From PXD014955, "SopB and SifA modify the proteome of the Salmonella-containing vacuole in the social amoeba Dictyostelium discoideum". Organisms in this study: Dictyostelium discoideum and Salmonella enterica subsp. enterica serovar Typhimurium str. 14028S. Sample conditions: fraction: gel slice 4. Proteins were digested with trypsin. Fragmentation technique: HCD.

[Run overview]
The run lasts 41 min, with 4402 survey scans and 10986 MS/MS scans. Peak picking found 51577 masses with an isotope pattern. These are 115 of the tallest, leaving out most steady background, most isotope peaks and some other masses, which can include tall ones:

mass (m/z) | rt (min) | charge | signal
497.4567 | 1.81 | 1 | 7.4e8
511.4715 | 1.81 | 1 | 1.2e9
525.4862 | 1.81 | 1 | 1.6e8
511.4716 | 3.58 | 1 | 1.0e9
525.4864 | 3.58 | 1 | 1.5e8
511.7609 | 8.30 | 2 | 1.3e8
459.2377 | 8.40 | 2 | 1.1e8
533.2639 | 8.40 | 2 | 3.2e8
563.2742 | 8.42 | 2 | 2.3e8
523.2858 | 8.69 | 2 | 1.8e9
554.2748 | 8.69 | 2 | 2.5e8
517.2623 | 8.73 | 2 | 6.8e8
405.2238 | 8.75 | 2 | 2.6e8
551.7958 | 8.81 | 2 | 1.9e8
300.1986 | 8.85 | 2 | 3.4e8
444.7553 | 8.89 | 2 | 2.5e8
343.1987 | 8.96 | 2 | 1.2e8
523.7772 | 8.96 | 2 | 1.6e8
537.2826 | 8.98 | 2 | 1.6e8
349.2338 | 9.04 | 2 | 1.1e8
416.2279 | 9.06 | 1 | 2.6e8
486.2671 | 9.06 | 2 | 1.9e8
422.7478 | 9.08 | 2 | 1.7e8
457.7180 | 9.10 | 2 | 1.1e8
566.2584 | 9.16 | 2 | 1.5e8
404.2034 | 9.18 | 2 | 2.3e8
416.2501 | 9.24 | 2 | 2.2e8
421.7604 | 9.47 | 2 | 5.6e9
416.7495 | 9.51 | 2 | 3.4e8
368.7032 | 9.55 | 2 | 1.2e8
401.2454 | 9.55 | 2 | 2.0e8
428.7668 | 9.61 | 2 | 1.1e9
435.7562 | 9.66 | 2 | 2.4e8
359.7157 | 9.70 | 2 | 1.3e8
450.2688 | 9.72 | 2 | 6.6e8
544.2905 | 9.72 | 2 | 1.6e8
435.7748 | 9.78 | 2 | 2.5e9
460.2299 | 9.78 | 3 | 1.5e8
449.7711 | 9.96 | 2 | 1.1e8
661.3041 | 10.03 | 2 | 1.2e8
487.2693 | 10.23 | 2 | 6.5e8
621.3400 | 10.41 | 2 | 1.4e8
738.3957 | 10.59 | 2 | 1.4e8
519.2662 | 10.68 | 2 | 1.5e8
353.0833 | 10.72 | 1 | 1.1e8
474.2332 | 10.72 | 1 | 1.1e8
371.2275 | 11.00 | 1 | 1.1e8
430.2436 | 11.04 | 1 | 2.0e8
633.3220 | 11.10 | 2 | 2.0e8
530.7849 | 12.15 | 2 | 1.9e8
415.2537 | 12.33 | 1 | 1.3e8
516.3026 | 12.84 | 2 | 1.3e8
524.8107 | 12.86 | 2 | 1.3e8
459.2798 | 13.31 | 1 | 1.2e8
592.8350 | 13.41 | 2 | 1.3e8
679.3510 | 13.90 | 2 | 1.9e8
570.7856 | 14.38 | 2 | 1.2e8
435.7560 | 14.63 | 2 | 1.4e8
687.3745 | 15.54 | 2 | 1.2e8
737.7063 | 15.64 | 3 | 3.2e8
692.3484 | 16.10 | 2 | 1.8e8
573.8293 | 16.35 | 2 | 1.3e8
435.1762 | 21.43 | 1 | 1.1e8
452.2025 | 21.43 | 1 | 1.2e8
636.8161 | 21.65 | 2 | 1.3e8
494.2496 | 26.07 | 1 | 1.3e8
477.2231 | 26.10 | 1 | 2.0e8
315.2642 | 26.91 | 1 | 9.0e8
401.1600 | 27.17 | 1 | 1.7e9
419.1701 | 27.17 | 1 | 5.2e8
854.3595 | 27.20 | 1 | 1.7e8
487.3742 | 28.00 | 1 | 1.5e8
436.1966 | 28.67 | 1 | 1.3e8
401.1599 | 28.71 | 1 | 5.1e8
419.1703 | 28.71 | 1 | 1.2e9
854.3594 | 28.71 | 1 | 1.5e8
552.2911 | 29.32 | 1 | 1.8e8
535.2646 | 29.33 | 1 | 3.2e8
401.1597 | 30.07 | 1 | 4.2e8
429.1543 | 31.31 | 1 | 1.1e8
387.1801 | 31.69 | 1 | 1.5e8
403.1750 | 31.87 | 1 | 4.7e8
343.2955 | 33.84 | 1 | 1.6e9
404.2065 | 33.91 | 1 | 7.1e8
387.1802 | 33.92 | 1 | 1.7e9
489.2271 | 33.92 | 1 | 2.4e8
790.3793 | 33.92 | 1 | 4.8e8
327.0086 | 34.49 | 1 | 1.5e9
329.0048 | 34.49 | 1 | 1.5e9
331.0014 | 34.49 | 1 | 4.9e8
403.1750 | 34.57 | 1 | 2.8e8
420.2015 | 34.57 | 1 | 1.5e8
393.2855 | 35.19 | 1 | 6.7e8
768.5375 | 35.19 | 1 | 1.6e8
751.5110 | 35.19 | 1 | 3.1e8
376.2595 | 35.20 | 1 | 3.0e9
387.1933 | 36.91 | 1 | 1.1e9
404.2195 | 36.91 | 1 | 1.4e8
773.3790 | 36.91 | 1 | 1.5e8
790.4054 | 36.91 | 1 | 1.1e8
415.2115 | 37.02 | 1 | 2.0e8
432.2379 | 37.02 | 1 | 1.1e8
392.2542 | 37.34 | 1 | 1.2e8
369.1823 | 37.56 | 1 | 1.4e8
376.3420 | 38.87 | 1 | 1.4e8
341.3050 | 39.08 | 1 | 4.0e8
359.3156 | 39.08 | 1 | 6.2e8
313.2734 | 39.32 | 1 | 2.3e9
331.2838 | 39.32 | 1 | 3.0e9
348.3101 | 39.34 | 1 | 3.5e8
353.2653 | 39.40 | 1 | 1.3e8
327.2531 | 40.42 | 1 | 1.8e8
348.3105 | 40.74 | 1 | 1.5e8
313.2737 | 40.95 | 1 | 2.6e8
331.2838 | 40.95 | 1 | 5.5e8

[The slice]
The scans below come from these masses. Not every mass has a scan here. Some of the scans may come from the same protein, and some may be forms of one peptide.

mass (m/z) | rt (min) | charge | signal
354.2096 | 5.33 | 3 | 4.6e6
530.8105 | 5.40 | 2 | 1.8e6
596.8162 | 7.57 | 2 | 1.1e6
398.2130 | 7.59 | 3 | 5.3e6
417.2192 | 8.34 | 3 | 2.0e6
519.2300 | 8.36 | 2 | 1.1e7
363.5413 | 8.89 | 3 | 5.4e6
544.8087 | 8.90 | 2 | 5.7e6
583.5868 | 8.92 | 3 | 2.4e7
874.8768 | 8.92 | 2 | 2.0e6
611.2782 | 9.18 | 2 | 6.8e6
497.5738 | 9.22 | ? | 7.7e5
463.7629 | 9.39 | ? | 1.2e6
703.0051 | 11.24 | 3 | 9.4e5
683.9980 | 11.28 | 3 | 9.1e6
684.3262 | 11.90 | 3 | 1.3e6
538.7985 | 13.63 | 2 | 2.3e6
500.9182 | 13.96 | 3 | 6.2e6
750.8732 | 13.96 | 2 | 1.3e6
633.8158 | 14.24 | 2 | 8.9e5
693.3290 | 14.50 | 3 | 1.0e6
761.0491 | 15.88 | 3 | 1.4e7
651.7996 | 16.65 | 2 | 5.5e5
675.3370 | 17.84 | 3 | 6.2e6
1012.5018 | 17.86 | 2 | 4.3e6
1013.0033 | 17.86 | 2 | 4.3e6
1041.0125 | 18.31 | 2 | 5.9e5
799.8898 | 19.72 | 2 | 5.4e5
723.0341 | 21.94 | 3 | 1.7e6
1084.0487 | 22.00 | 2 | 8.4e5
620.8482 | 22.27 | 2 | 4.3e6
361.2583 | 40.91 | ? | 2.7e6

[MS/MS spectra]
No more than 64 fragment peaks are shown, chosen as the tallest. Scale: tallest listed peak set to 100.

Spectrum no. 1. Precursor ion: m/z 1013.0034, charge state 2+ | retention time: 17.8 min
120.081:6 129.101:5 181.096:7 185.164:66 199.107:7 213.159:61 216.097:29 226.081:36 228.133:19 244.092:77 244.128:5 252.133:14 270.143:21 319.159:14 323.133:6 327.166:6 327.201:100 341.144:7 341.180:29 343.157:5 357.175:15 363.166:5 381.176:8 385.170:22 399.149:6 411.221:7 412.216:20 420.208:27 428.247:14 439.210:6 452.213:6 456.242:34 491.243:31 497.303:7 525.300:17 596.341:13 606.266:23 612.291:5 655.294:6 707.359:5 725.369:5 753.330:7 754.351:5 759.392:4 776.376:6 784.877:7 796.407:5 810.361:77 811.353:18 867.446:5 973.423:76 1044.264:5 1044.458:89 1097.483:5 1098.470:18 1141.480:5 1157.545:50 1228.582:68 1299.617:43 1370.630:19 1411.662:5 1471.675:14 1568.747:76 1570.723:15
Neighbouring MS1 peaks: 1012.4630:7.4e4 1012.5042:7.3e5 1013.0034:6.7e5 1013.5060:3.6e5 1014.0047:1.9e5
Labelled peaks: 327.20 b3, 1044.46 y10, 244.09 internal-NE, 810.36 y8, 1568.75 y16, 973.42 y9, 1228.58 y12, 185.16 a2, 213.16 b2, 1157.55 y11, 1299.62 y13, 226.08 internal-NE-H2O, 456.24 b4, 491.24 y5, 341.18 internal-PTAA, 216.10 internal-NE-CO, 420.21 y4, 606.27 y6, 270.14 internal-PTA, 412.22 internal-PTAAA, 228.13 internal-IN, 1370.63 y14, 525.30 internal-PTAAAL, 357.18 internal-INE, 252.13 internal-PTA-H2O, 428.25 a4, 319.16 y3, 1471.68 y15, 199.11 internal-PT, 341.14 internal-NEP, 753.33 y7, 181.10 internal-PT-H2O, 784.88 y16++, 439.21 b4-NH3, 323.13 internal-NEP-H2O, 776.38 y16-NH3++, 120.08 immonium F, 796.41 b8, 867.45 b9, 129.10 y1-H2O, 244.13 y2-H2O, 725.37 b7, 707.36 b7-H2O
ID: VINEPTAAALAYGFDATGDK via the M+1 peak
P(correct): 0.99
Other candidates: nothing close

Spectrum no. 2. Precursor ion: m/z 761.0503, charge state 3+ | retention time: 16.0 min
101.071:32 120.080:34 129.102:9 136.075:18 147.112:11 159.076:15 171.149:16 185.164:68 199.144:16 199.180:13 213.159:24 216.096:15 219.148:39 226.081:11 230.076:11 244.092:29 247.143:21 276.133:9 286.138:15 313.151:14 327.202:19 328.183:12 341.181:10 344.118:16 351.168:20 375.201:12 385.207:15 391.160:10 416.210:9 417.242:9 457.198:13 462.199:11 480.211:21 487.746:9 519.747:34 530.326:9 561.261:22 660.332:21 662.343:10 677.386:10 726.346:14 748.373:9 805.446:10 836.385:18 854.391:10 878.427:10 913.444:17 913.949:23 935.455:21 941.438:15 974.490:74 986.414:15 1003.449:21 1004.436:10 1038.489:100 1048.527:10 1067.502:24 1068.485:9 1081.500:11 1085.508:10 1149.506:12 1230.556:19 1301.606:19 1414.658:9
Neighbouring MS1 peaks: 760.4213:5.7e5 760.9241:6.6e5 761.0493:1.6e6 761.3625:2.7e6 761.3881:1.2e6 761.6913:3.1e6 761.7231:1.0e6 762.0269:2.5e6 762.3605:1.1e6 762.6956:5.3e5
Labelled peaks: 185.16 a2, 120.08 immonium F, 1067.50 y10, 213.16 b2, 913.95 y18++ M+1, 660.33 y6-NH3, 1301.61 y12, 1230.56 y11, 327.20 b3, 136.08 immonium Y, 913.44 y18++, 147.11 y1, 341.18 internal-PTAA, 391.16 internal-GFDA, 129.10 y1-H2O, 1414.66 y13, 748.37 y7
ID: VINEPTAAALAYGFDATGDKEK
P(correct): 0.90
Other candidates: nothing close

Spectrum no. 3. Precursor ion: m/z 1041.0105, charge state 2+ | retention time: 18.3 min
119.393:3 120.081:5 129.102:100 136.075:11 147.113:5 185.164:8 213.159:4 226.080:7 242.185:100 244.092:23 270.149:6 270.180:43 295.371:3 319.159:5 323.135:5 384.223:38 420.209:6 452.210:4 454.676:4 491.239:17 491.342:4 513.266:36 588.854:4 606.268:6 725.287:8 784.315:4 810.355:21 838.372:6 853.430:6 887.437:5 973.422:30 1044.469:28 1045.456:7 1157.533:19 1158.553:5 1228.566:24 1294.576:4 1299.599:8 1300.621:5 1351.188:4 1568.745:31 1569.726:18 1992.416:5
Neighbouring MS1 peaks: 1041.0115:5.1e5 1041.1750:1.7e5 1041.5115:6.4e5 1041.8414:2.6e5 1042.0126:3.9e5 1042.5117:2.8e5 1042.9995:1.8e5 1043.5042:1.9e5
Labelled peaks: 242.19 a2, 129.10 a1, 270.18 b2, 384.22 b3, 513.27 b4, 1568.75 y16, 973.42 y9, 1044.47 y10, 1228.57 y12, 244.09 internal-NE, 810.36 y8, 1157.53 y11, 491.24 y5, 136.08 immonium Y, 1299.60 y13, 226.08 internal-NE-H2O, 606.27 y6, 420.21 y4, 853.43 b8, 120.08 immonium F, 319.16 y3, 147.11 y1
ID: [Carbamidomethyl]-VINEPTAAALAYGFDATGDK
P(correct): 0.75
Other candidates: nothing close

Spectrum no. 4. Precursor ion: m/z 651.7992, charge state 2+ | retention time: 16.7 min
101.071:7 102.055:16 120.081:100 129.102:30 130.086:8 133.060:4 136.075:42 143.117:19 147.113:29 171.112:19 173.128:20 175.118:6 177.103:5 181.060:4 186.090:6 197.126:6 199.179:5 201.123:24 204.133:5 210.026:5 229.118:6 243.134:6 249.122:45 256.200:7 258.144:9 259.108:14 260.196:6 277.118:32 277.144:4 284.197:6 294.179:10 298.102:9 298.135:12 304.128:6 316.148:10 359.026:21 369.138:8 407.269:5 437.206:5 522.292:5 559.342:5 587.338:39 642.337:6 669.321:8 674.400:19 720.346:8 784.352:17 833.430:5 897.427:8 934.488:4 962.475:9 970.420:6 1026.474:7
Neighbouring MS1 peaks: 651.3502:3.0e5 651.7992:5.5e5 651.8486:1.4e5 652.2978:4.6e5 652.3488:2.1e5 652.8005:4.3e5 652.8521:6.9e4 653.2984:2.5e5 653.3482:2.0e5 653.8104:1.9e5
Labelled peaks: 120.08 immonium F, 249.12 a2, 277.12 b2, 129.10 y1-H2O, 147.11 y1, 784.35 y6, 102.06 immonium E, 259.11 b2-H2O, 294.18 y2, 962.48 y8-CH4SO, 130.09 y1-NH3, 897.43 y7, 669.32 y5, 1026.47 y8, 407.27 y3, 522.29 y4
ID: FEELN[Deamidated]M[Oxidation]DLFK
P(correct): 0.99
Other candidates: nothing close

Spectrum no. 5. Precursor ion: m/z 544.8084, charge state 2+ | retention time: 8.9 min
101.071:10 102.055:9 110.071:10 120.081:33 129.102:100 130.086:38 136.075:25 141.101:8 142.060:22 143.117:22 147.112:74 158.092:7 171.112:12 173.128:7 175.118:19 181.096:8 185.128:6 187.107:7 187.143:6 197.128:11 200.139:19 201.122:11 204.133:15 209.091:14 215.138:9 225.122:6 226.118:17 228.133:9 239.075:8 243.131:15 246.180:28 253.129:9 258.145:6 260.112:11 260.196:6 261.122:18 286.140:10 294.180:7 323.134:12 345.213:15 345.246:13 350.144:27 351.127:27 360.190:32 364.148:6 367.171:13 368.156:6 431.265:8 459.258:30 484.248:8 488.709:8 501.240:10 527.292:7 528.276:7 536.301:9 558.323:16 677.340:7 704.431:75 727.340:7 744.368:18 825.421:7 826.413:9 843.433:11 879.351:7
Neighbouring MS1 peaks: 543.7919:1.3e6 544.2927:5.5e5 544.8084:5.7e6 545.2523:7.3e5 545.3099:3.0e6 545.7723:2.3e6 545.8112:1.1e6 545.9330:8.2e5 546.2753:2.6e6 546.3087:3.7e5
Labelled peaks: 129.10 y1-H2O, 704.43 y6, 147.11 y1, 130.09 y1-NH3, 360.19 internal-PYV, 459.26 internal-PYVV, 246.18 y2, 136.08 immonium Y, 744.37 b6, 558.32 internal-PYVVV, 345.25 y3, 367.17 b3-H2O, 843.43 b7, 826.41 b7-NH3, 239.08 b2-H2O, 727.34 b6-NH3, 825.42 b7-H2O, 368.16 b3-NH3
ID: [Formyl]-NNKPYVVVK
P(correct): 0.85
Other candidates: nothing close

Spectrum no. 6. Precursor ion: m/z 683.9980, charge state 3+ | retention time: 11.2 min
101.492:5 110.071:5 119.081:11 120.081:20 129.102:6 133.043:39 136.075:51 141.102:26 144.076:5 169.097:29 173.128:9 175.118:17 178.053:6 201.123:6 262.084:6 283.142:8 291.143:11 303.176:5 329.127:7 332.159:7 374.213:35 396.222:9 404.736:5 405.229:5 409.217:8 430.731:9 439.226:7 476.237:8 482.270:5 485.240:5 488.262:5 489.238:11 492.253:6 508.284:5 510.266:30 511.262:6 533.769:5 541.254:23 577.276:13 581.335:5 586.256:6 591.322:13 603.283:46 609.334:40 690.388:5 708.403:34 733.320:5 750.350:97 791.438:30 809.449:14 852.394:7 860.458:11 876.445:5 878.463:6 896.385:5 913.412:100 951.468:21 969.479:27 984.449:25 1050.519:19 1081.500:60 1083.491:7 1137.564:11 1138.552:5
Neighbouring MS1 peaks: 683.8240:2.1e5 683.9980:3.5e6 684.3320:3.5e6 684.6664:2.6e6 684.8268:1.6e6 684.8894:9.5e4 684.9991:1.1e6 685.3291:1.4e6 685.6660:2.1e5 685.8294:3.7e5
Labelled peaks: 913.41 y7, 750.35 y6, 1081.50 y9, 136.08 immonium Y, 603.28 y5, 609.33 b6, 133.04 immonium C(cam), 374.21 y3, 708.40 b7, 791.44 b8-H2O, 510.27 b5, 169.10 internal-PA, 969.48 b9, 141.10 internal-PA-CO, 984.45 y8, 541.25 y9++, 951.47 b9-H2O, 120.08 immonium F, 175.12 y1, 809.45 b8, 591.32 b6-H2O, 489.24 y4, 1137.56 b11, 396.22 b8-H2O++, 173.13 a2, 476.24 b9-H2O++, 409.22 internal-VTHA, 332.16 internal-PAY, 439.23 b4, 329.13 internal-C[Carbamidomethyl]PA, 262.08 internal-TC[Carbamidomethyl], 201.12 b2, 586.26 y5-NH3, 492.25 b5-H2O, 733.32 y6-NH3, 896.39 y7-NH3, 482.27 a5, 303.18 y2, 581.34 a6, 485.24 b9++, 110.07 immonium H, 690.39 b7-H2O, 405.23 b8++, 533.77 b10++
ID: TVTHAVVTC[Carbamidomethyl]PAYFNDAQR
P(correct): 0.99
Other candidates: nothing close

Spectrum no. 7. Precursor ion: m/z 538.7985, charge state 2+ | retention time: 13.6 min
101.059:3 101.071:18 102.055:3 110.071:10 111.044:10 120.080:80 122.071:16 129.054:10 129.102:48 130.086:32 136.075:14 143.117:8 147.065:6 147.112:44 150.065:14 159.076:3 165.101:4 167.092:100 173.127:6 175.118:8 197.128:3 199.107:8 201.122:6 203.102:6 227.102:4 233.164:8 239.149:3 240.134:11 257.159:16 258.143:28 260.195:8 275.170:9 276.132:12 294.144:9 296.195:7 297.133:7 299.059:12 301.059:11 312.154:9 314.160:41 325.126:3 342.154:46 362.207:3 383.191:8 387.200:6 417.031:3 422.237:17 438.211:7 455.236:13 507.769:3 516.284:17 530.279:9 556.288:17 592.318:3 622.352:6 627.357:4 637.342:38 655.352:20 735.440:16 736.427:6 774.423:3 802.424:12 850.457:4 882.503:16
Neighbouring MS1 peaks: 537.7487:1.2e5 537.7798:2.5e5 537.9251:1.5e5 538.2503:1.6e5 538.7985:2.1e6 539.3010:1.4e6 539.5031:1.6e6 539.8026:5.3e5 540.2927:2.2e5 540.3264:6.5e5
Labelled peaks: 167.09 a1, 120.08 immonium F, 129.10 y1-H2O, 342.15 b2, 147.11 y1, 314.16 a2, 637.34 b5-H2O, 130.09 y1-NH3, 258.14 y2-NH3, 655.35 b5, 101.07 immonium Q, 556.29 b4, 422.24 y3, 257.16 y2-H2O, 882.50 y7, 735.44 y6, 455.24 b3, 802.42 b6, 276.13 internal-FQ, 110.07 immonium H, 530.28 prec-NH3++, 275.17 y2, 201.12 internal-TV, 622.35 y5, 173.13 internal-TV-CO, 627.36 a5, 774.42 a6, 362.21 internal-FLT
ID: [Carbamidomethyl]-HFLTVFQK
P(correct): 0.65
Other candidates: H[Carbamidomethyl]FLTVFQK (0.25)
Positional isomers that this scan does not fully resolve.

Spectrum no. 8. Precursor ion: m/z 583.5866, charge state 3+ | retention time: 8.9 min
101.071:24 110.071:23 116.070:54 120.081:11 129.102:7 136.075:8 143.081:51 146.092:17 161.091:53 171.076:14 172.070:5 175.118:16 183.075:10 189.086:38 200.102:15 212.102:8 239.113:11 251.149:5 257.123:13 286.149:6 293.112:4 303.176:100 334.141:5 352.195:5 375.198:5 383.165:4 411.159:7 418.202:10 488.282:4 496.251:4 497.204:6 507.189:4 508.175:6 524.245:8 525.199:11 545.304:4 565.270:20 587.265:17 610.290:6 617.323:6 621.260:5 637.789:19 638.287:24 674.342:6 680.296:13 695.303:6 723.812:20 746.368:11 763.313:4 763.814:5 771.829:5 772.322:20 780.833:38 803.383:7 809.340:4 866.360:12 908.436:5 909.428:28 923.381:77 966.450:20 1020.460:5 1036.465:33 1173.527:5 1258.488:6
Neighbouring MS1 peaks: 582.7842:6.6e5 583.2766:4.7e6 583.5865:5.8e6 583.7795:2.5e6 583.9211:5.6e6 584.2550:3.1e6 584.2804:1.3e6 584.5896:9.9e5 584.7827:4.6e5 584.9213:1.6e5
Labelled peaks: 303.18 y2, 923.38 y8, 161.09 a2, 780.83 y14++, 189.09 b2, 1036.47 y9, 101.07 immonium Q, 638.29 y11++ M+1, 110.07 immonium H, 772.32 y14-NH3++, 723.81 y13++, 565.27 y4, 637.79 y11++, 587.27 y10++, 175.12 y1, 171.08 b2-H2O, 680.30 y5, 866.36 y7, 120.08 immonium F, 239.11 internal-TH, 418.20 y3, 411.16 internal-GDTH, 286.15 y2-NH3, 695.30 y12++, 251.15 internal-HL, 172.07 internal-NG, 352.20 internal-THL, 771.83 y14-H2O++, 1173.53 y10, 809.34 y6
ID: STNGDTHLGGEDFDQR
P(correct): 0.99
Other candidates: nothing close

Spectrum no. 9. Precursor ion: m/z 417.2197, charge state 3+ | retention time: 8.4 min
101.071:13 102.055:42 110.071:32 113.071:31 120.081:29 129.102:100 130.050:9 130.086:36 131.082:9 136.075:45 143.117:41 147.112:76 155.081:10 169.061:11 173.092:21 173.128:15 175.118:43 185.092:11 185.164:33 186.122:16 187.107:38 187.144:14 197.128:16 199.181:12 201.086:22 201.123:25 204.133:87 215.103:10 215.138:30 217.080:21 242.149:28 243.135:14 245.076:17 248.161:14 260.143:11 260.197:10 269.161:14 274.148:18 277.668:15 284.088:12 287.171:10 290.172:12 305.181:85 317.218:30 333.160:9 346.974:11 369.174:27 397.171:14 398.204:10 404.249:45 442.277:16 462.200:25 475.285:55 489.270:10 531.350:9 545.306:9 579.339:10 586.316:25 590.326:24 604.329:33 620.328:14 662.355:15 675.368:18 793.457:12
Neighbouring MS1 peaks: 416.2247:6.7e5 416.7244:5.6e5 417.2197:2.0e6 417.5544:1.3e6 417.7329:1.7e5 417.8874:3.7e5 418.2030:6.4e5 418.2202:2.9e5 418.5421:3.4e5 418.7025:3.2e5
Labelled peaks: 129.10 y1-H2O, 204.13 y2, 147.11 y1, 475.29 y5, 404.25 y4, 102.06 immonium E, 187.11 y2-NH3, 130.09 y1-NH3, 604.33 y6, 317.22 y3, 462.20 b3, 586.32 y6-H2O, 675.37 y7, 186.12 y2-H2O, 269.16 b2-CH4SO, 398.20 b3-CH4SO, 333.16 b2
ID: [Carbamidomethyl]-M[Oxidation]KEIAEASLGK
P(correct): 0.65
Other candidates: M[Oxidation]K[Carbamidomethyl]EIAEASLGK (0.05)
Positional isomers that this scan does not fully resolve.

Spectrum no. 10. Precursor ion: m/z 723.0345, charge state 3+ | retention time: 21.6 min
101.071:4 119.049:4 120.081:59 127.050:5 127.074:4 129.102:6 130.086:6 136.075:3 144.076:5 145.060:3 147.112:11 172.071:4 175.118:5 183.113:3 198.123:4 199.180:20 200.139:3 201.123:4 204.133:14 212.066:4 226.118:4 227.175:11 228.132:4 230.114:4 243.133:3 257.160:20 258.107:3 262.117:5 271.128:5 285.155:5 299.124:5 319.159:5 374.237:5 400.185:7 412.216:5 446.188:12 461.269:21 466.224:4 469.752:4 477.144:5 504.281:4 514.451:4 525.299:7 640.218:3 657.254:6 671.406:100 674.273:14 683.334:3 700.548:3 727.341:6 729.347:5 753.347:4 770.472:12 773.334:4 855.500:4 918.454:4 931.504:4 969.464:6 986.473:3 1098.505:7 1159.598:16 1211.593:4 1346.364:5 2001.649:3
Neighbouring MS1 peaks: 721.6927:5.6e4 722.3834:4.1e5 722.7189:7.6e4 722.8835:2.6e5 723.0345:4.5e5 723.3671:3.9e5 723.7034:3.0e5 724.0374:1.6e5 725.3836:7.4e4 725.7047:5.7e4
Labelled peaks: 120.08 immonium F, 199.18 a2, 204.13 y2, 227.18 b2, 147.11 y1, 1098.51 y9, 129.10 y1-H2O, 130.09 y1-NH3, 969.46 y8, 727.34 y6, 319.16 y3, 101.07 immonium Q, 1211.59 y10, 466.22 y4
ID: ILSTSPQTQLEIENFFDGK
P(correct): 0.99
Other candidates: nothing close

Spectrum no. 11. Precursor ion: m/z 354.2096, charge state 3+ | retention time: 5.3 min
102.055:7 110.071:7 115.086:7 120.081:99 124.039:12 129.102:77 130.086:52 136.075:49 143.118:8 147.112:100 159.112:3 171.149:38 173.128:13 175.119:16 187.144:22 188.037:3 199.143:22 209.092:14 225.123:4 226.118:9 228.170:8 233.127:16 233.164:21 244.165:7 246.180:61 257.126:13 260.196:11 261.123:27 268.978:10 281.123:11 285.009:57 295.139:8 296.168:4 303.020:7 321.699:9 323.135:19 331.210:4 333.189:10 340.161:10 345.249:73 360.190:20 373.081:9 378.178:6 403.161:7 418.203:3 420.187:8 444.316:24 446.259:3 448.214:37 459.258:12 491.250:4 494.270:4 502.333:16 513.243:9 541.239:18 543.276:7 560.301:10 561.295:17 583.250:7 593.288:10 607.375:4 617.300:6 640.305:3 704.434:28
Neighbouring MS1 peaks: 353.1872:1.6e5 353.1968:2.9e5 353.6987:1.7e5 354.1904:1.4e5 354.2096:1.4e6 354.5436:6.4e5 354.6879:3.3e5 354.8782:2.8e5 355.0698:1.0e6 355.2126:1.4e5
Relative to scan 5, this peptide measures about 28.00 Da lighter. Shared peaks include scan 5's y1, y2, y3 and y6.
Labelled peaks: 147.11 y1, 129.10 y1-H2O, 345.25 y3, 246.18 y2, 130.09 y1-NH3, 136.08 immonium Y, 704.43 y6, 444.32 y4, 360.19 internal-PYV, 173.13 y3++, 459.26 internal-PYVV, 340.16 b3-NH3, 228.17 y2-H2O, 617.30 b5, 607.38 y5
ID: NNKPYVVVK
P(correct): 0.99
Other candidates: nothing close

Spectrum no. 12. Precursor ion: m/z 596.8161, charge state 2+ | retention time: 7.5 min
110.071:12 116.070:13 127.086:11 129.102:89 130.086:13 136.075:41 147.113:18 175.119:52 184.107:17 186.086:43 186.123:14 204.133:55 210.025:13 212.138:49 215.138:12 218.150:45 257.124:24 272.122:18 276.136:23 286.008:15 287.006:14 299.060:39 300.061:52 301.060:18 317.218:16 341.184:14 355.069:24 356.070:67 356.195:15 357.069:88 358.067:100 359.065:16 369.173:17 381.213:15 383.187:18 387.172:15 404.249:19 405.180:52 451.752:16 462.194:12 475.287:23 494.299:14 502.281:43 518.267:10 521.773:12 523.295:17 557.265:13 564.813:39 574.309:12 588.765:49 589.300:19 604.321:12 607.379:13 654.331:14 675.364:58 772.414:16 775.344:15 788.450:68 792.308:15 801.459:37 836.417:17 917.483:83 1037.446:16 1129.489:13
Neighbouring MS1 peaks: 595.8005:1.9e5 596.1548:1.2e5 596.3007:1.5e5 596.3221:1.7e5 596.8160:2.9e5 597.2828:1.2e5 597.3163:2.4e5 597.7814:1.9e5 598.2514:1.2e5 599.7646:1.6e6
Labelled peaks: 129.10 y1-H2O, 917.48 y9, 788.45 y8, 675.36 y7, 204.13 y2, 405.18 b3, 212.14 b2-CH4SO, 564.81 prec-CH4SO++, 276.14 b2, 475.29 y5, 404.25 y4, 589.30 b5, 272.12 internal-AEA, 147.11 y1, 523.30 y10++, 317.22 y3, 387.17 b3-H2O, 186.12 y2-H2O, 130.09 y1-NH3, 518.27 b4
ID: M[Oxidation]KEIAEASLGK
P(correct): 0.99
Other candidates: nothing close

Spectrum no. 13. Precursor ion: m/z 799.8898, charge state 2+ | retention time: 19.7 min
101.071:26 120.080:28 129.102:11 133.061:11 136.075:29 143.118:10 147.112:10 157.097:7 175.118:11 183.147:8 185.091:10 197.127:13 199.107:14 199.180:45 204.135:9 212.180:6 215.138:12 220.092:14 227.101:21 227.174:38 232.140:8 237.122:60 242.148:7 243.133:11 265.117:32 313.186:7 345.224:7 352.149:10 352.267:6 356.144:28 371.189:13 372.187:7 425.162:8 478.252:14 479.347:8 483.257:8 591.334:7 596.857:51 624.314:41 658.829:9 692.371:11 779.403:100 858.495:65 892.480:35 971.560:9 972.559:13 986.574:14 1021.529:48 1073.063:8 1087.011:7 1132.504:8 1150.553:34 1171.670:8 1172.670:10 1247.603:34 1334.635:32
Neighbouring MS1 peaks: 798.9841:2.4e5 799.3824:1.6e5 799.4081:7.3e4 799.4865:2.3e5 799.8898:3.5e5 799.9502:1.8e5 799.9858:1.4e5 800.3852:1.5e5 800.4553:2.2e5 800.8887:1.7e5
Labelled peaks: 779.40 y7, 237.12 a2, 1021.53 y9, 624.31 y11++, 892.48 y8, 265.12 b2, 136.08 immonium Y, 356.14 internal-PEE, 692.37 y6, 175.12 y1, 352.15 b3, 658.83 y12-H2O++, 232.14 y2, 345.22 y3
ID: TYSPEEISAM[Dioxidation]ILGR
P(correct): 0.85
Other candidates: nothing close

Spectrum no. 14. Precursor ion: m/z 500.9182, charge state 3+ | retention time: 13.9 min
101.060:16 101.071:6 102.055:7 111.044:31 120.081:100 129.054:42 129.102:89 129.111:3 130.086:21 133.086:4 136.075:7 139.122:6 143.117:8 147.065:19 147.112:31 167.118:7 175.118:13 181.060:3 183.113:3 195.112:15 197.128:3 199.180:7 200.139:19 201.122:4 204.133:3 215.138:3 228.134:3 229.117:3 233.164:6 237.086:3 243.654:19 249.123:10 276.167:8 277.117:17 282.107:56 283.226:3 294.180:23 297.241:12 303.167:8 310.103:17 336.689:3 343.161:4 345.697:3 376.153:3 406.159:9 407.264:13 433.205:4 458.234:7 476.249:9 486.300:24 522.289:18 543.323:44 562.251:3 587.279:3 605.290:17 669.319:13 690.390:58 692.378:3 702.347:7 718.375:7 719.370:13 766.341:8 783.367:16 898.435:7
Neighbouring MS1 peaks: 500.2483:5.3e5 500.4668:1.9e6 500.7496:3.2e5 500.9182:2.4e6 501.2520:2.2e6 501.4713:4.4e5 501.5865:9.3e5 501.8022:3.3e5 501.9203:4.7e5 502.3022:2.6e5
Relative to scan 4, the neutral mass is about 198.15 Da heavier. The peaks in common include that scan's y1, y2, y3, y4 and y5.
Labelled peaks: 120.08 immonium F, 129.10 y1-H2O, 147.11 y1, 294.18 y2, 130.09 y1-NH3, 200.14 b2, 522.29 y4, 605.29 b5, 783.37 y6, 407.26 y3, 669.32 y5, 719.37 y6-CH4SO, 406.16 internal-FEE, 476.25 b4, 276.17 y2-H2O, 766.34 y6-NH3, 718.38 b6, 102.06 immonium E, 458.23 b4-H2O, 183.11 b2-NH3, 376.15 internal-M[Oxidation]DL, 587.28 b5-H2O, 204.13 y3++
ID: AKFEELNM[Oxidation]DLFK
P(correct): 0.99
Other candidates: nothing close

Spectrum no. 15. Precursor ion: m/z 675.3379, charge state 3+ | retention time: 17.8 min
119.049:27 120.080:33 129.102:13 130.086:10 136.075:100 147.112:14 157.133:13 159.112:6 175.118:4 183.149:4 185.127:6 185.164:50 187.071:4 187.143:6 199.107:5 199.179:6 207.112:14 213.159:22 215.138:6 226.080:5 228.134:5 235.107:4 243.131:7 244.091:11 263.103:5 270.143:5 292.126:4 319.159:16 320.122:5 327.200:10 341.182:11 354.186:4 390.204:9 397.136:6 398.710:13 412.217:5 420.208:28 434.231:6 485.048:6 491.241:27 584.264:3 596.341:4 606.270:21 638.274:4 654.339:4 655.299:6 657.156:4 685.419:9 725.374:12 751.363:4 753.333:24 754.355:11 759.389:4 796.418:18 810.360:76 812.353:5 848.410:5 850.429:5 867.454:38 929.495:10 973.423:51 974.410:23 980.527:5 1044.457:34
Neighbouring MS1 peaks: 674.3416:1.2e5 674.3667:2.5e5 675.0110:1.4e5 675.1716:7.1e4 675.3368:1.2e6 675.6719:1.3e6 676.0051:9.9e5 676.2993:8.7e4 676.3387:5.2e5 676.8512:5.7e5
Against scan 2, this peptide measures about 257.14 Da lighter. Shared peaks include scan 2's b2, b3 and y1. Shifted by that mass: scan 2's y7 to 491.24 (y5 here), y10 to 810.36 (y8 here), y11 to 973.42 (y9 here), y12 to 1044.46 (y10 here).
Labelled peaks: 136.08 immonium Y, 810.36 y8, 973.42 y9, 185.16 a2, 867.45 b9, 1044.46 y10, 120.08 immonium F, 420.21 y4, 491.24 y5, 753.33 y7, 213.16 b2, 606.27 y6, 796.42 b8, 319.16 y3, 147.11 y1, 207.11 internal-AY-CO, 157.13 internal-AL-CO, 129.10 y1-H2O, 725.37 b7, 341.18 internal-PTAA, 244.09 internal-NE, 327.20 b3, 130.09 y1-NH3, 185.13 internal-AL, 850.43 b9-NH3, 199.11 internal-PT, 228.13 internal-IN, 320.12 internal-GFD, 412.22 internal-PTAAA, 980.53 b10, 263.10 internal-FD, 270.14 internal-PTA, 226.08 internal-NE-H2O, 187.07 internal-DA, 292.13 internal-AYG, 235.11 internal-AY, 654.34 b6
ID: VINEPTAAALAYGFDATGDK
P(correct): 0.99
Other candidates: nothing close

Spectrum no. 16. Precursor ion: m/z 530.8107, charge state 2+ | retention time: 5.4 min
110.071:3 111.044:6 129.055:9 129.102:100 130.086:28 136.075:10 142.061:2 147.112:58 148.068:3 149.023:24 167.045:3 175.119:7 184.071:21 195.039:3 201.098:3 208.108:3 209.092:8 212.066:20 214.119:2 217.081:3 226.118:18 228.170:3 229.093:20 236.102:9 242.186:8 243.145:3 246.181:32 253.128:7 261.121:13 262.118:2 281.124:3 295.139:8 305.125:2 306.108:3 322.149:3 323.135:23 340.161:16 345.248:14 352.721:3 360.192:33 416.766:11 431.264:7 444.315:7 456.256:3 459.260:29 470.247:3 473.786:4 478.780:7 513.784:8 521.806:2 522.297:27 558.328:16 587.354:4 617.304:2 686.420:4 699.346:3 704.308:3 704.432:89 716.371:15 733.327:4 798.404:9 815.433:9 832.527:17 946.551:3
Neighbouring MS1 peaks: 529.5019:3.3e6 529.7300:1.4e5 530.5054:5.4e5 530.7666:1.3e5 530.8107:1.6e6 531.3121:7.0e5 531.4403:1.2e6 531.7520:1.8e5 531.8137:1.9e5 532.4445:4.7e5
The same neutral mass as scan 11, at another charge and at about the same time. The peaks in common include scan 11's b5, y1, y2, y3, y4 and y6.
Labelled peaks: 129.10 y1-H2O, 704.43 y6, 147.11 y1, 360.19 internal-PYV, 246.18 y2, 459.26 internal-PYVV, 130.09 y1-NH3, 522.30 prec-NH3++, 212.07 b2-NH3, 229.09 b2, 832.53 y7, 558.33 internal-PYVVV, 340.16 b3-NH3, 716.37 b6, 345.25 y3, 261.12 internal-PY, 416.77 y7++, 136.08 immonium Y, 815.43 b7, 798.40 b7-NH3, 444.32 y4, 473.79 y8++, 352.72 y6++, 699.35 b6-NH3, 228.17 y2-H2O, 243.15 internal-NK, 201.10 a2, 521.81 prec-H2O++, 617.30 b5
ID: NNKPYVVVK
P(correct): 0.99
Other candidates: nothing close

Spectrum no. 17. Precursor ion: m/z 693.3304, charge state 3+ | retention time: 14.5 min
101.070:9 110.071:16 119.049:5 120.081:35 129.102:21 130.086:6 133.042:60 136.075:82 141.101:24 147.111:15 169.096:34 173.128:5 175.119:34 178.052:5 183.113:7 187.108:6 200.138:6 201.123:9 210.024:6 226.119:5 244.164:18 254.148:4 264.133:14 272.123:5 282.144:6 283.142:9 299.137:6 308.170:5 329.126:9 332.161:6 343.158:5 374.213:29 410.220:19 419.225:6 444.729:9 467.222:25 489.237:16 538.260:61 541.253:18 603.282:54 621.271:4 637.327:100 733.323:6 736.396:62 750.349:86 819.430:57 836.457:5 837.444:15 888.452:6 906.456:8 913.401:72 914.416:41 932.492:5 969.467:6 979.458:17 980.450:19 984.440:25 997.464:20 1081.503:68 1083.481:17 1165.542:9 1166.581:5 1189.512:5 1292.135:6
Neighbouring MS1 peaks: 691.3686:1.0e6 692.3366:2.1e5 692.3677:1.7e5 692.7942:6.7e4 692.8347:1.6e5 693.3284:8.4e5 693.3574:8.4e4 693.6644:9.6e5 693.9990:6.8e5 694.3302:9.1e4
Against scan 6, the neutral mass is about 28.00 Da heavier. The peaks in common include scan 6's y1, y3, y4, y5, y6, y8, y9 and y9++. Moved by the same mass: that scan's b4 to 467.22, b5 to 538.26, b6 to 637.33, b7 to 736.40, b8 to 837.44.
Labelled peaks: 637.33 b6, 750.35 y6, 136.08 immonium Y, 1081.50 y9, 736.40 b7, 538.26 b5, 133.04 immonium C(cam), 819.43 b8-H2O, 603.28 y5, 120.08 immonium F, 175.12 y1, 169.10 internal-PA, 374.21 y3, 467.22 b4, 984.44 y8, 141.10 internal-PA-CO, 997.46 b9, 980.45 y17-NH3++, 410.22 b8-H2O++, 541.25 y9++, 979.46 b9-H2O, 110.07 immonium H, 489.24 y4, 837.44 b8, 101.07 immonium Q, 329.13 internal-C[Carbamidomethyl]PA, 201.12 b2, 183.11 b2-H2O, 733.32 y6-NH3, 419.23 b8++, 332.16 internal-PAY, 308.17 internal-HAV, 173.13 a2, 621.27 y10++
ID: TVT[Formyl]HAVVTC[Carbamidomethyl]PAYFNDAQR
P(correct): 0.75
Other candidates: [Formyl]-TVTHAVVTC[Carbamidomethyl]PAYFNDAQR (0.10); T[Formyl]VTHAVVTC[Carbamidomethyl]PAYFNDAQR (0.05)
Positional isomers that this scan does not fully resolve.

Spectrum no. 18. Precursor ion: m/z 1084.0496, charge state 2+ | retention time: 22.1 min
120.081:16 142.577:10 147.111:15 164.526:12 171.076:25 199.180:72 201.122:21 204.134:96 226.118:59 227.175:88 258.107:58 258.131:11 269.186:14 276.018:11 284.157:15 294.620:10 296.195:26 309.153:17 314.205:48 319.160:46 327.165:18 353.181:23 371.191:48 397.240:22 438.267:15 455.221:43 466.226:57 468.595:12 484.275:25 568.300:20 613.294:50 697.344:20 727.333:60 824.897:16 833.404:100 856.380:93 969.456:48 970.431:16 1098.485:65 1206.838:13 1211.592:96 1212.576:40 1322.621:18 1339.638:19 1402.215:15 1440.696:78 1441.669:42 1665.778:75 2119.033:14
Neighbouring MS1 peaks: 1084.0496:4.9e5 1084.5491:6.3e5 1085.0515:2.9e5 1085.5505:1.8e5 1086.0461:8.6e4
Same neutral mass as scan 10, in a different charge state and at about the same time. The peaks in common include that scan's y1, y2, y3, y4, y6, y8, y9 and y10.
Labelled peaks: 833.40 y14++, 204.13 y2, 1211.59 y10, 856.38 y7, 227.18 b2, 1440.70 y12, 1665.78 y14, 199.18 a2, 1098.49 y9, 727.33 y6, 226.12 internal-PQ, 466.23 y4, 613.29 y5, 314.21 b3, 969.46 y8, 371.19 internal-QLE, 319.16 y3, 455.22 internal-PQTQ, 296.20 b3-H2O, 484.28 b5-H2O, 353.18 internal-QLE-H2O, 397.24 b4-H2O, 201.12 internal-LS, 697.34 internal-PQTQLE, 1339.64 y11, 327.17 internal-PQT, 1322.62 y11-NH3, 309.15 internal-PQT-H2O, 120.08 immonium F, 824.90 y14-NH3++, 147.11 y1
ID: ILSTSPQTQLEIENFFDGK
P(correct): 0.99
Other candidates: nothing close

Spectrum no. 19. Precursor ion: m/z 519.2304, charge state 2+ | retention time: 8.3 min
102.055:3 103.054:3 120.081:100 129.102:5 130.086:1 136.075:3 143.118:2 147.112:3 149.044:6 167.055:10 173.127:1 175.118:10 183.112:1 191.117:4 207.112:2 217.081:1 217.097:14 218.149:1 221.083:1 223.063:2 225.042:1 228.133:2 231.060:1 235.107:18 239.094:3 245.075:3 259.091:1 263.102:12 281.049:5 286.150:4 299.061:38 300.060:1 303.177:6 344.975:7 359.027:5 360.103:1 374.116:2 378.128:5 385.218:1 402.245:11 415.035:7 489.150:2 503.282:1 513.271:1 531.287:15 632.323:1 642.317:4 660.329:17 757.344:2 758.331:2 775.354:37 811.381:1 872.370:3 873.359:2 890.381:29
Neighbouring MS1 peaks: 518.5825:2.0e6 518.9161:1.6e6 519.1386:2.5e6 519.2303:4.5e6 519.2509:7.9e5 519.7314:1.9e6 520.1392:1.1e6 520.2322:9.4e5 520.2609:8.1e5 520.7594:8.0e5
Labelled peaks: 120.08 immonium F, 775.35 y6, 890.38 y7, 235.11 a2, 660.33 y5, 531.29 y4, 263.10 b2, 402.25 y3, 175.12 y1, 303.18 y2, 378.13 b3, 286.15 y2-NH3, 642.32 y5-H2O, 872.37 y7-H2O, 102.06 immonium E, 245.08 internal-DE, 873.36 y7-NH3, 758.33 y6-NH3, 374.12 internal-DEE, 228.13 internal-VQ, 757.34 y6-H2O, 217.08 internal-DE-CO, 385.22 y3-NH3, 513.27 y4-H2O, 360.10 internal-DDE, 259.09 internal-EE, 231.06 internal-DD
ID: FDDEEVQR
P(correct): 0.99
Other candidates: nothing close

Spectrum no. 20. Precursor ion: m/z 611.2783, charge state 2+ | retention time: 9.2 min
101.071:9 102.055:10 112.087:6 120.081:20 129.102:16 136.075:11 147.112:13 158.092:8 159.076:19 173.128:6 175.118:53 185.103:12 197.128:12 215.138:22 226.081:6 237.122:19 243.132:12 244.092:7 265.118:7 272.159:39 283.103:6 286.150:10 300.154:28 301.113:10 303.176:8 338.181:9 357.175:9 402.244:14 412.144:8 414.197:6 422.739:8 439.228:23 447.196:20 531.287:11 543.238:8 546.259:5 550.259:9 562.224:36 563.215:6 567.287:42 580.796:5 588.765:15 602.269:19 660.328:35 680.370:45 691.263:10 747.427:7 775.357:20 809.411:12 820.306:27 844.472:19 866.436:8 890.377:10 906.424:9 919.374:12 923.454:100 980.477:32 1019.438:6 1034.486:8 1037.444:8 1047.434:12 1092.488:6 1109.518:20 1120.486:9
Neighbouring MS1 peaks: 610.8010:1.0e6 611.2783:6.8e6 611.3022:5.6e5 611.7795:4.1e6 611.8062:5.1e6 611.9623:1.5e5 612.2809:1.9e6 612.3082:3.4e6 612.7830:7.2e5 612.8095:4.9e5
Compared with scan 19, the neutral mass is about 184.10 Da heavier. Recurring here: scan 19's y1, y2, y3, y4, y5, y6 and y7. Shifted by that mass: that scan's b2 to 447.20 (b3 here), b3 to 562.22 (b4 here).
Labelled peaks: 175.12 y1, 562.22 b4, 660.33 y5, 820.31 b6, 775.36 y6, 447.20 b3, 120.08 immonium F, 602.27 prec-H2O++, 402.24 y3, 919.37 b7, 185.10 b1, 1047.43 b8, 531.29 y4, 890.38 y7, 286.15 y2-NH3, 102.06 immonium E, 691.26 b5, 101.07 immonium Q, 357.18 internal-EVQ, 158.09 y1-NH3, 303.18 y2, 1037.44 y8, 1019.44 y8-H2O, 112.09 immonium R-NH3
ID: [Formyl]-RFDDEEVQR
P(correct): 0.80
Other candidates: nothing close

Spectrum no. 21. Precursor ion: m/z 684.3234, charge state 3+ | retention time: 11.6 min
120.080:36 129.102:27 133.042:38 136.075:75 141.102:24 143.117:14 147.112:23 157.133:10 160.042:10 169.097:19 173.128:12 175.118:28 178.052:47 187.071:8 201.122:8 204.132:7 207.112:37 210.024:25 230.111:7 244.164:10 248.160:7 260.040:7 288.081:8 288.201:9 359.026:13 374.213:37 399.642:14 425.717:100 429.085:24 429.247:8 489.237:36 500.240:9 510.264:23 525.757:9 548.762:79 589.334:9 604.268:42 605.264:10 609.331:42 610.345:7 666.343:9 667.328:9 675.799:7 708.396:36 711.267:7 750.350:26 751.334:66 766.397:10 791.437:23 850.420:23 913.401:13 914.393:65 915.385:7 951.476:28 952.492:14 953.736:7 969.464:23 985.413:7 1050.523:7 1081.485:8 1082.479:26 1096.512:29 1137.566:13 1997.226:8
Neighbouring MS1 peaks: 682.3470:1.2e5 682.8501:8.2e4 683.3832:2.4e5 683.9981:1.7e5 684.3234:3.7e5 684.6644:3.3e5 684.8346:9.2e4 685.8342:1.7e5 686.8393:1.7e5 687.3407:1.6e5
Compared with scan 6, the neutral mass is about 0.98 Da heavier. Recurring here: scan 6's b5, b6, b7, b9, b11, y1, y3 and y4. Shifted by that mass: scan 6's y5 to 604.27, y6 to 751.33, y7 to 914.39, y9 to 1082.48.
Labelled peaks: 136.08 immonium Y, 751.33 y6, 914.39 y7, 604.27 y5, 609.33 b6, 133.04 immonium C(cam), 374.21 y3, 120.08 immonium F, 489.24 y4, 708.40 b7, 175.12 y1, 951.48 b9-H2O, 1082.48 y9, 141.10 internal-PA-CO, 510.26 b5, 791.44 b8-H2O, 969.46 b9, 169.10 internal-PA, 1137.57 b11, 173.13 a2, 201.12 b2, 187.07 internal-DA
ID: TVTHAVVTC[Carbamidomethyl]PAYFN[Deamidated]DAQR
P(correct): 0.99
Other candidates: nothing close

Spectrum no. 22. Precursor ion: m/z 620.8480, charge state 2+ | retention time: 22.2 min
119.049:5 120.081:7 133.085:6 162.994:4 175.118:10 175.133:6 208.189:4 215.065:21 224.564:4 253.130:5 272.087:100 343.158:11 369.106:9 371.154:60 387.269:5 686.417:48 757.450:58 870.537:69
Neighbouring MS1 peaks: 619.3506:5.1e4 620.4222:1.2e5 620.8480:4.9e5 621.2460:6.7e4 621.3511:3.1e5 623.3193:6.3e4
Labelled peaks: 272.09 b3, 870.54 y8, 371.15 b4, 757.45 y7, 686.42 y6, 215.07 b2, 343.16 a4, 175.12 y1, 387.27 y3
ID: [Formyl]-DAGVIAGLEVLR
P(correct): 0.85
Other candidates: nothing close

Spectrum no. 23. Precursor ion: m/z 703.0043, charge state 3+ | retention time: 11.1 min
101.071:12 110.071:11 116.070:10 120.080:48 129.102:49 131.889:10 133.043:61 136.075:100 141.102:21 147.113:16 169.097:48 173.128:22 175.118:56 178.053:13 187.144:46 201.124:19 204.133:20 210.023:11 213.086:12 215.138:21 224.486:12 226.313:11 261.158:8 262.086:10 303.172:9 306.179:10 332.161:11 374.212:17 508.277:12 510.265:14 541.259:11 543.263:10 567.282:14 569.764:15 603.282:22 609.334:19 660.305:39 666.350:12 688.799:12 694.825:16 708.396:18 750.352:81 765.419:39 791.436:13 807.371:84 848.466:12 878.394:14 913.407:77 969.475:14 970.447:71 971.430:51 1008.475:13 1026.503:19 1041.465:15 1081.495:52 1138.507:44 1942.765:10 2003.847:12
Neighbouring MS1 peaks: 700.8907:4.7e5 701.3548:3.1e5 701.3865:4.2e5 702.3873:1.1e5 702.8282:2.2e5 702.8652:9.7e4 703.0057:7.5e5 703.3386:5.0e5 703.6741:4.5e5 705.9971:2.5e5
Compared with scan 6, this peptide measures about 57.02 Da heavier. The peaks in common include scan 6's b2, b5, b6, b7, b9, y1, y2 and y3. Moved by the same mass: that scan's y5 to 660.31, y6 to 807.37, y7 to 970.45, y8 to 1041.47, y9 to 1138.51.
Labelled peaks: 136.08 immonium Y, 807.37 y6, 970.45 y7, 133.04 immonium C(cam), 175.12 y1, 169.10 internal-PA, 120.08 immonium F, 1138.51 y9, 660.31 y5, 173.13 a2, 141.10 internal-PA-CO, 201.12 b2, 609.33 b6, 708.40 b7, 374.21 y3, 569.76 y9++, 1041.47 y8, 510.27 b5, 969.48 b9, 791.44 b8-H2O, 101.07 immonium Q, 332.16 internal-PAY, 110.07 immonium H, 262.09 internal-TC[Carbamidomethyl], 303.17 y2
ID: TVTHAVVTC[Carbamidomethyl]PAYFND[Carbamidomethyl]AQR
P(correct): 0.70
Other candidates: nothing close

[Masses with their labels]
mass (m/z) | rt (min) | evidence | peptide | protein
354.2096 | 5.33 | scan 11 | NNKPYVVVK | bip2
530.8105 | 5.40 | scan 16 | NNKPYVVVK | bip2
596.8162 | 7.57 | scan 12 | M[Oxidation]KEIAEASLGK | bip2
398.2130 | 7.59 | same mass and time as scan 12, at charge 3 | M[Oxidation]KEIAEASLGK | bip2
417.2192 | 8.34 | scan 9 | [Carbamidomethyl]-M[Oxidation]KEIAEASLGK (uncertain) | bip2, if the peptide is right
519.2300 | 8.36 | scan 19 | FDDEEVQR | bip2
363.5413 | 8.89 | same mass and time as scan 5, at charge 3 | [Formyl]-NNKPYVVVK | bip2
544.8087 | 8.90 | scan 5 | [Formyl]-NNKPYVVVK | bip2
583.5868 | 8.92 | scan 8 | STNGDTHLGGEDFDQR | bip2
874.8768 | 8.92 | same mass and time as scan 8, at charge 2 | STNGDTHLGGEDFDQR | bip2
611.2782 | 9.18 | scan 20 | [Formyl]-RFDDEEVQR (uncertain) | bip2, if the peptide is right
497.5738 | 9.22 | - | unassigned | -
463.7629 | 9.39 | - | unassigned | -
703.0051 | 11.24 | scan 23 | TVTHAVVTC[Carbamidomethyl]PAYFND[Carbamidomethyl]AQR (uncertain) | bip2, if the peptide is right
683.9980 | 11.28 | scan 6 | TVTHAVVTC[Carbamidomethyl]PAYFNDAQR | bip2
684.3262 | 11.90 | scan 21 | TVTHAVVTC[Carbamidomethyl]PAYFN[Deamidated]DAQR | bip2
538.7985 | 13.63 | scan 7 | [Carbamidomethyl]-HFLTVFQK (site uncertain) | bip2
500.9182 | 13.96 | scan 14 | AKFEELNM[Oxidation]DLFK | bip2
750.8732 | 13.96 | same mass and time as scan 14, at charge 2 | AKFEELNM[Oxidation]DLFK | bip2
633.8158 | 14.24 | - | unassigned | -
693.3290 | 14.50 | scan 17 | TVT[Formyl]HAVVTC[Carbamidomethyl]PAYFNDAQR (site uncertain) | bip2
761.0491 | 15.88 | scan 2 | VINEPTAAALAYGFDATGDKEK | bip2
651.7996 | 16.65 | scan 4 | FEELN[Deamidated]M[Oxidation]DLFK | bip2
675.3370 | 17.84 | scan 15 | VINEPTAAALAYGFDATGDK | bip2
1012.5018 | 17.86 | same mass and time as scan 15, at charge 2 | VINEPTAAALAYGFDATGDK | bip2
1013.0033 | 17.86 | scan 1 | VINEPTAAALAYGFDATGDK via the M+1 peak | bip2
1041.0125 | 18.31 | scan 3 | [Carbamidomethyl]-VINEPTAAALAYGFDATGDK (uncertain) | bip2, if the peptide is right
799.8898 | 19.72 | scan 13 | TYSPEEISAM[Dioxidation]ILGR | bip2
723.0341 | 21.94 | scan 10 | ILSTSPQTQLEIENFFDGK | bip2
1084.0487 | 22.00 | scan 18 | ILSTSPQTQLEIENFFDGK | bip2
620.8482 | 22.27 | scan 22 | [Formyl]-DAGVIAGLEVLR | bip2
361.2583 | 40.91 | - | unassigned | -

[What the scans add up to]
- Scans 1, 2, 4, 5, 6, 7, 8, 10, 11, 12, 13, 14, 15, 16, 17, 18, 19, 21 and 22: 13 peptides of Luminal-binding protein 2 (bip2, Q8T869). These scans cover residues 106-113, 126-134, 141-183, 188-221, 249-264, 268-275, 301-319 and 328-339 of its 658 residues. Scans 3, 9, 20 and 23 may belong here too.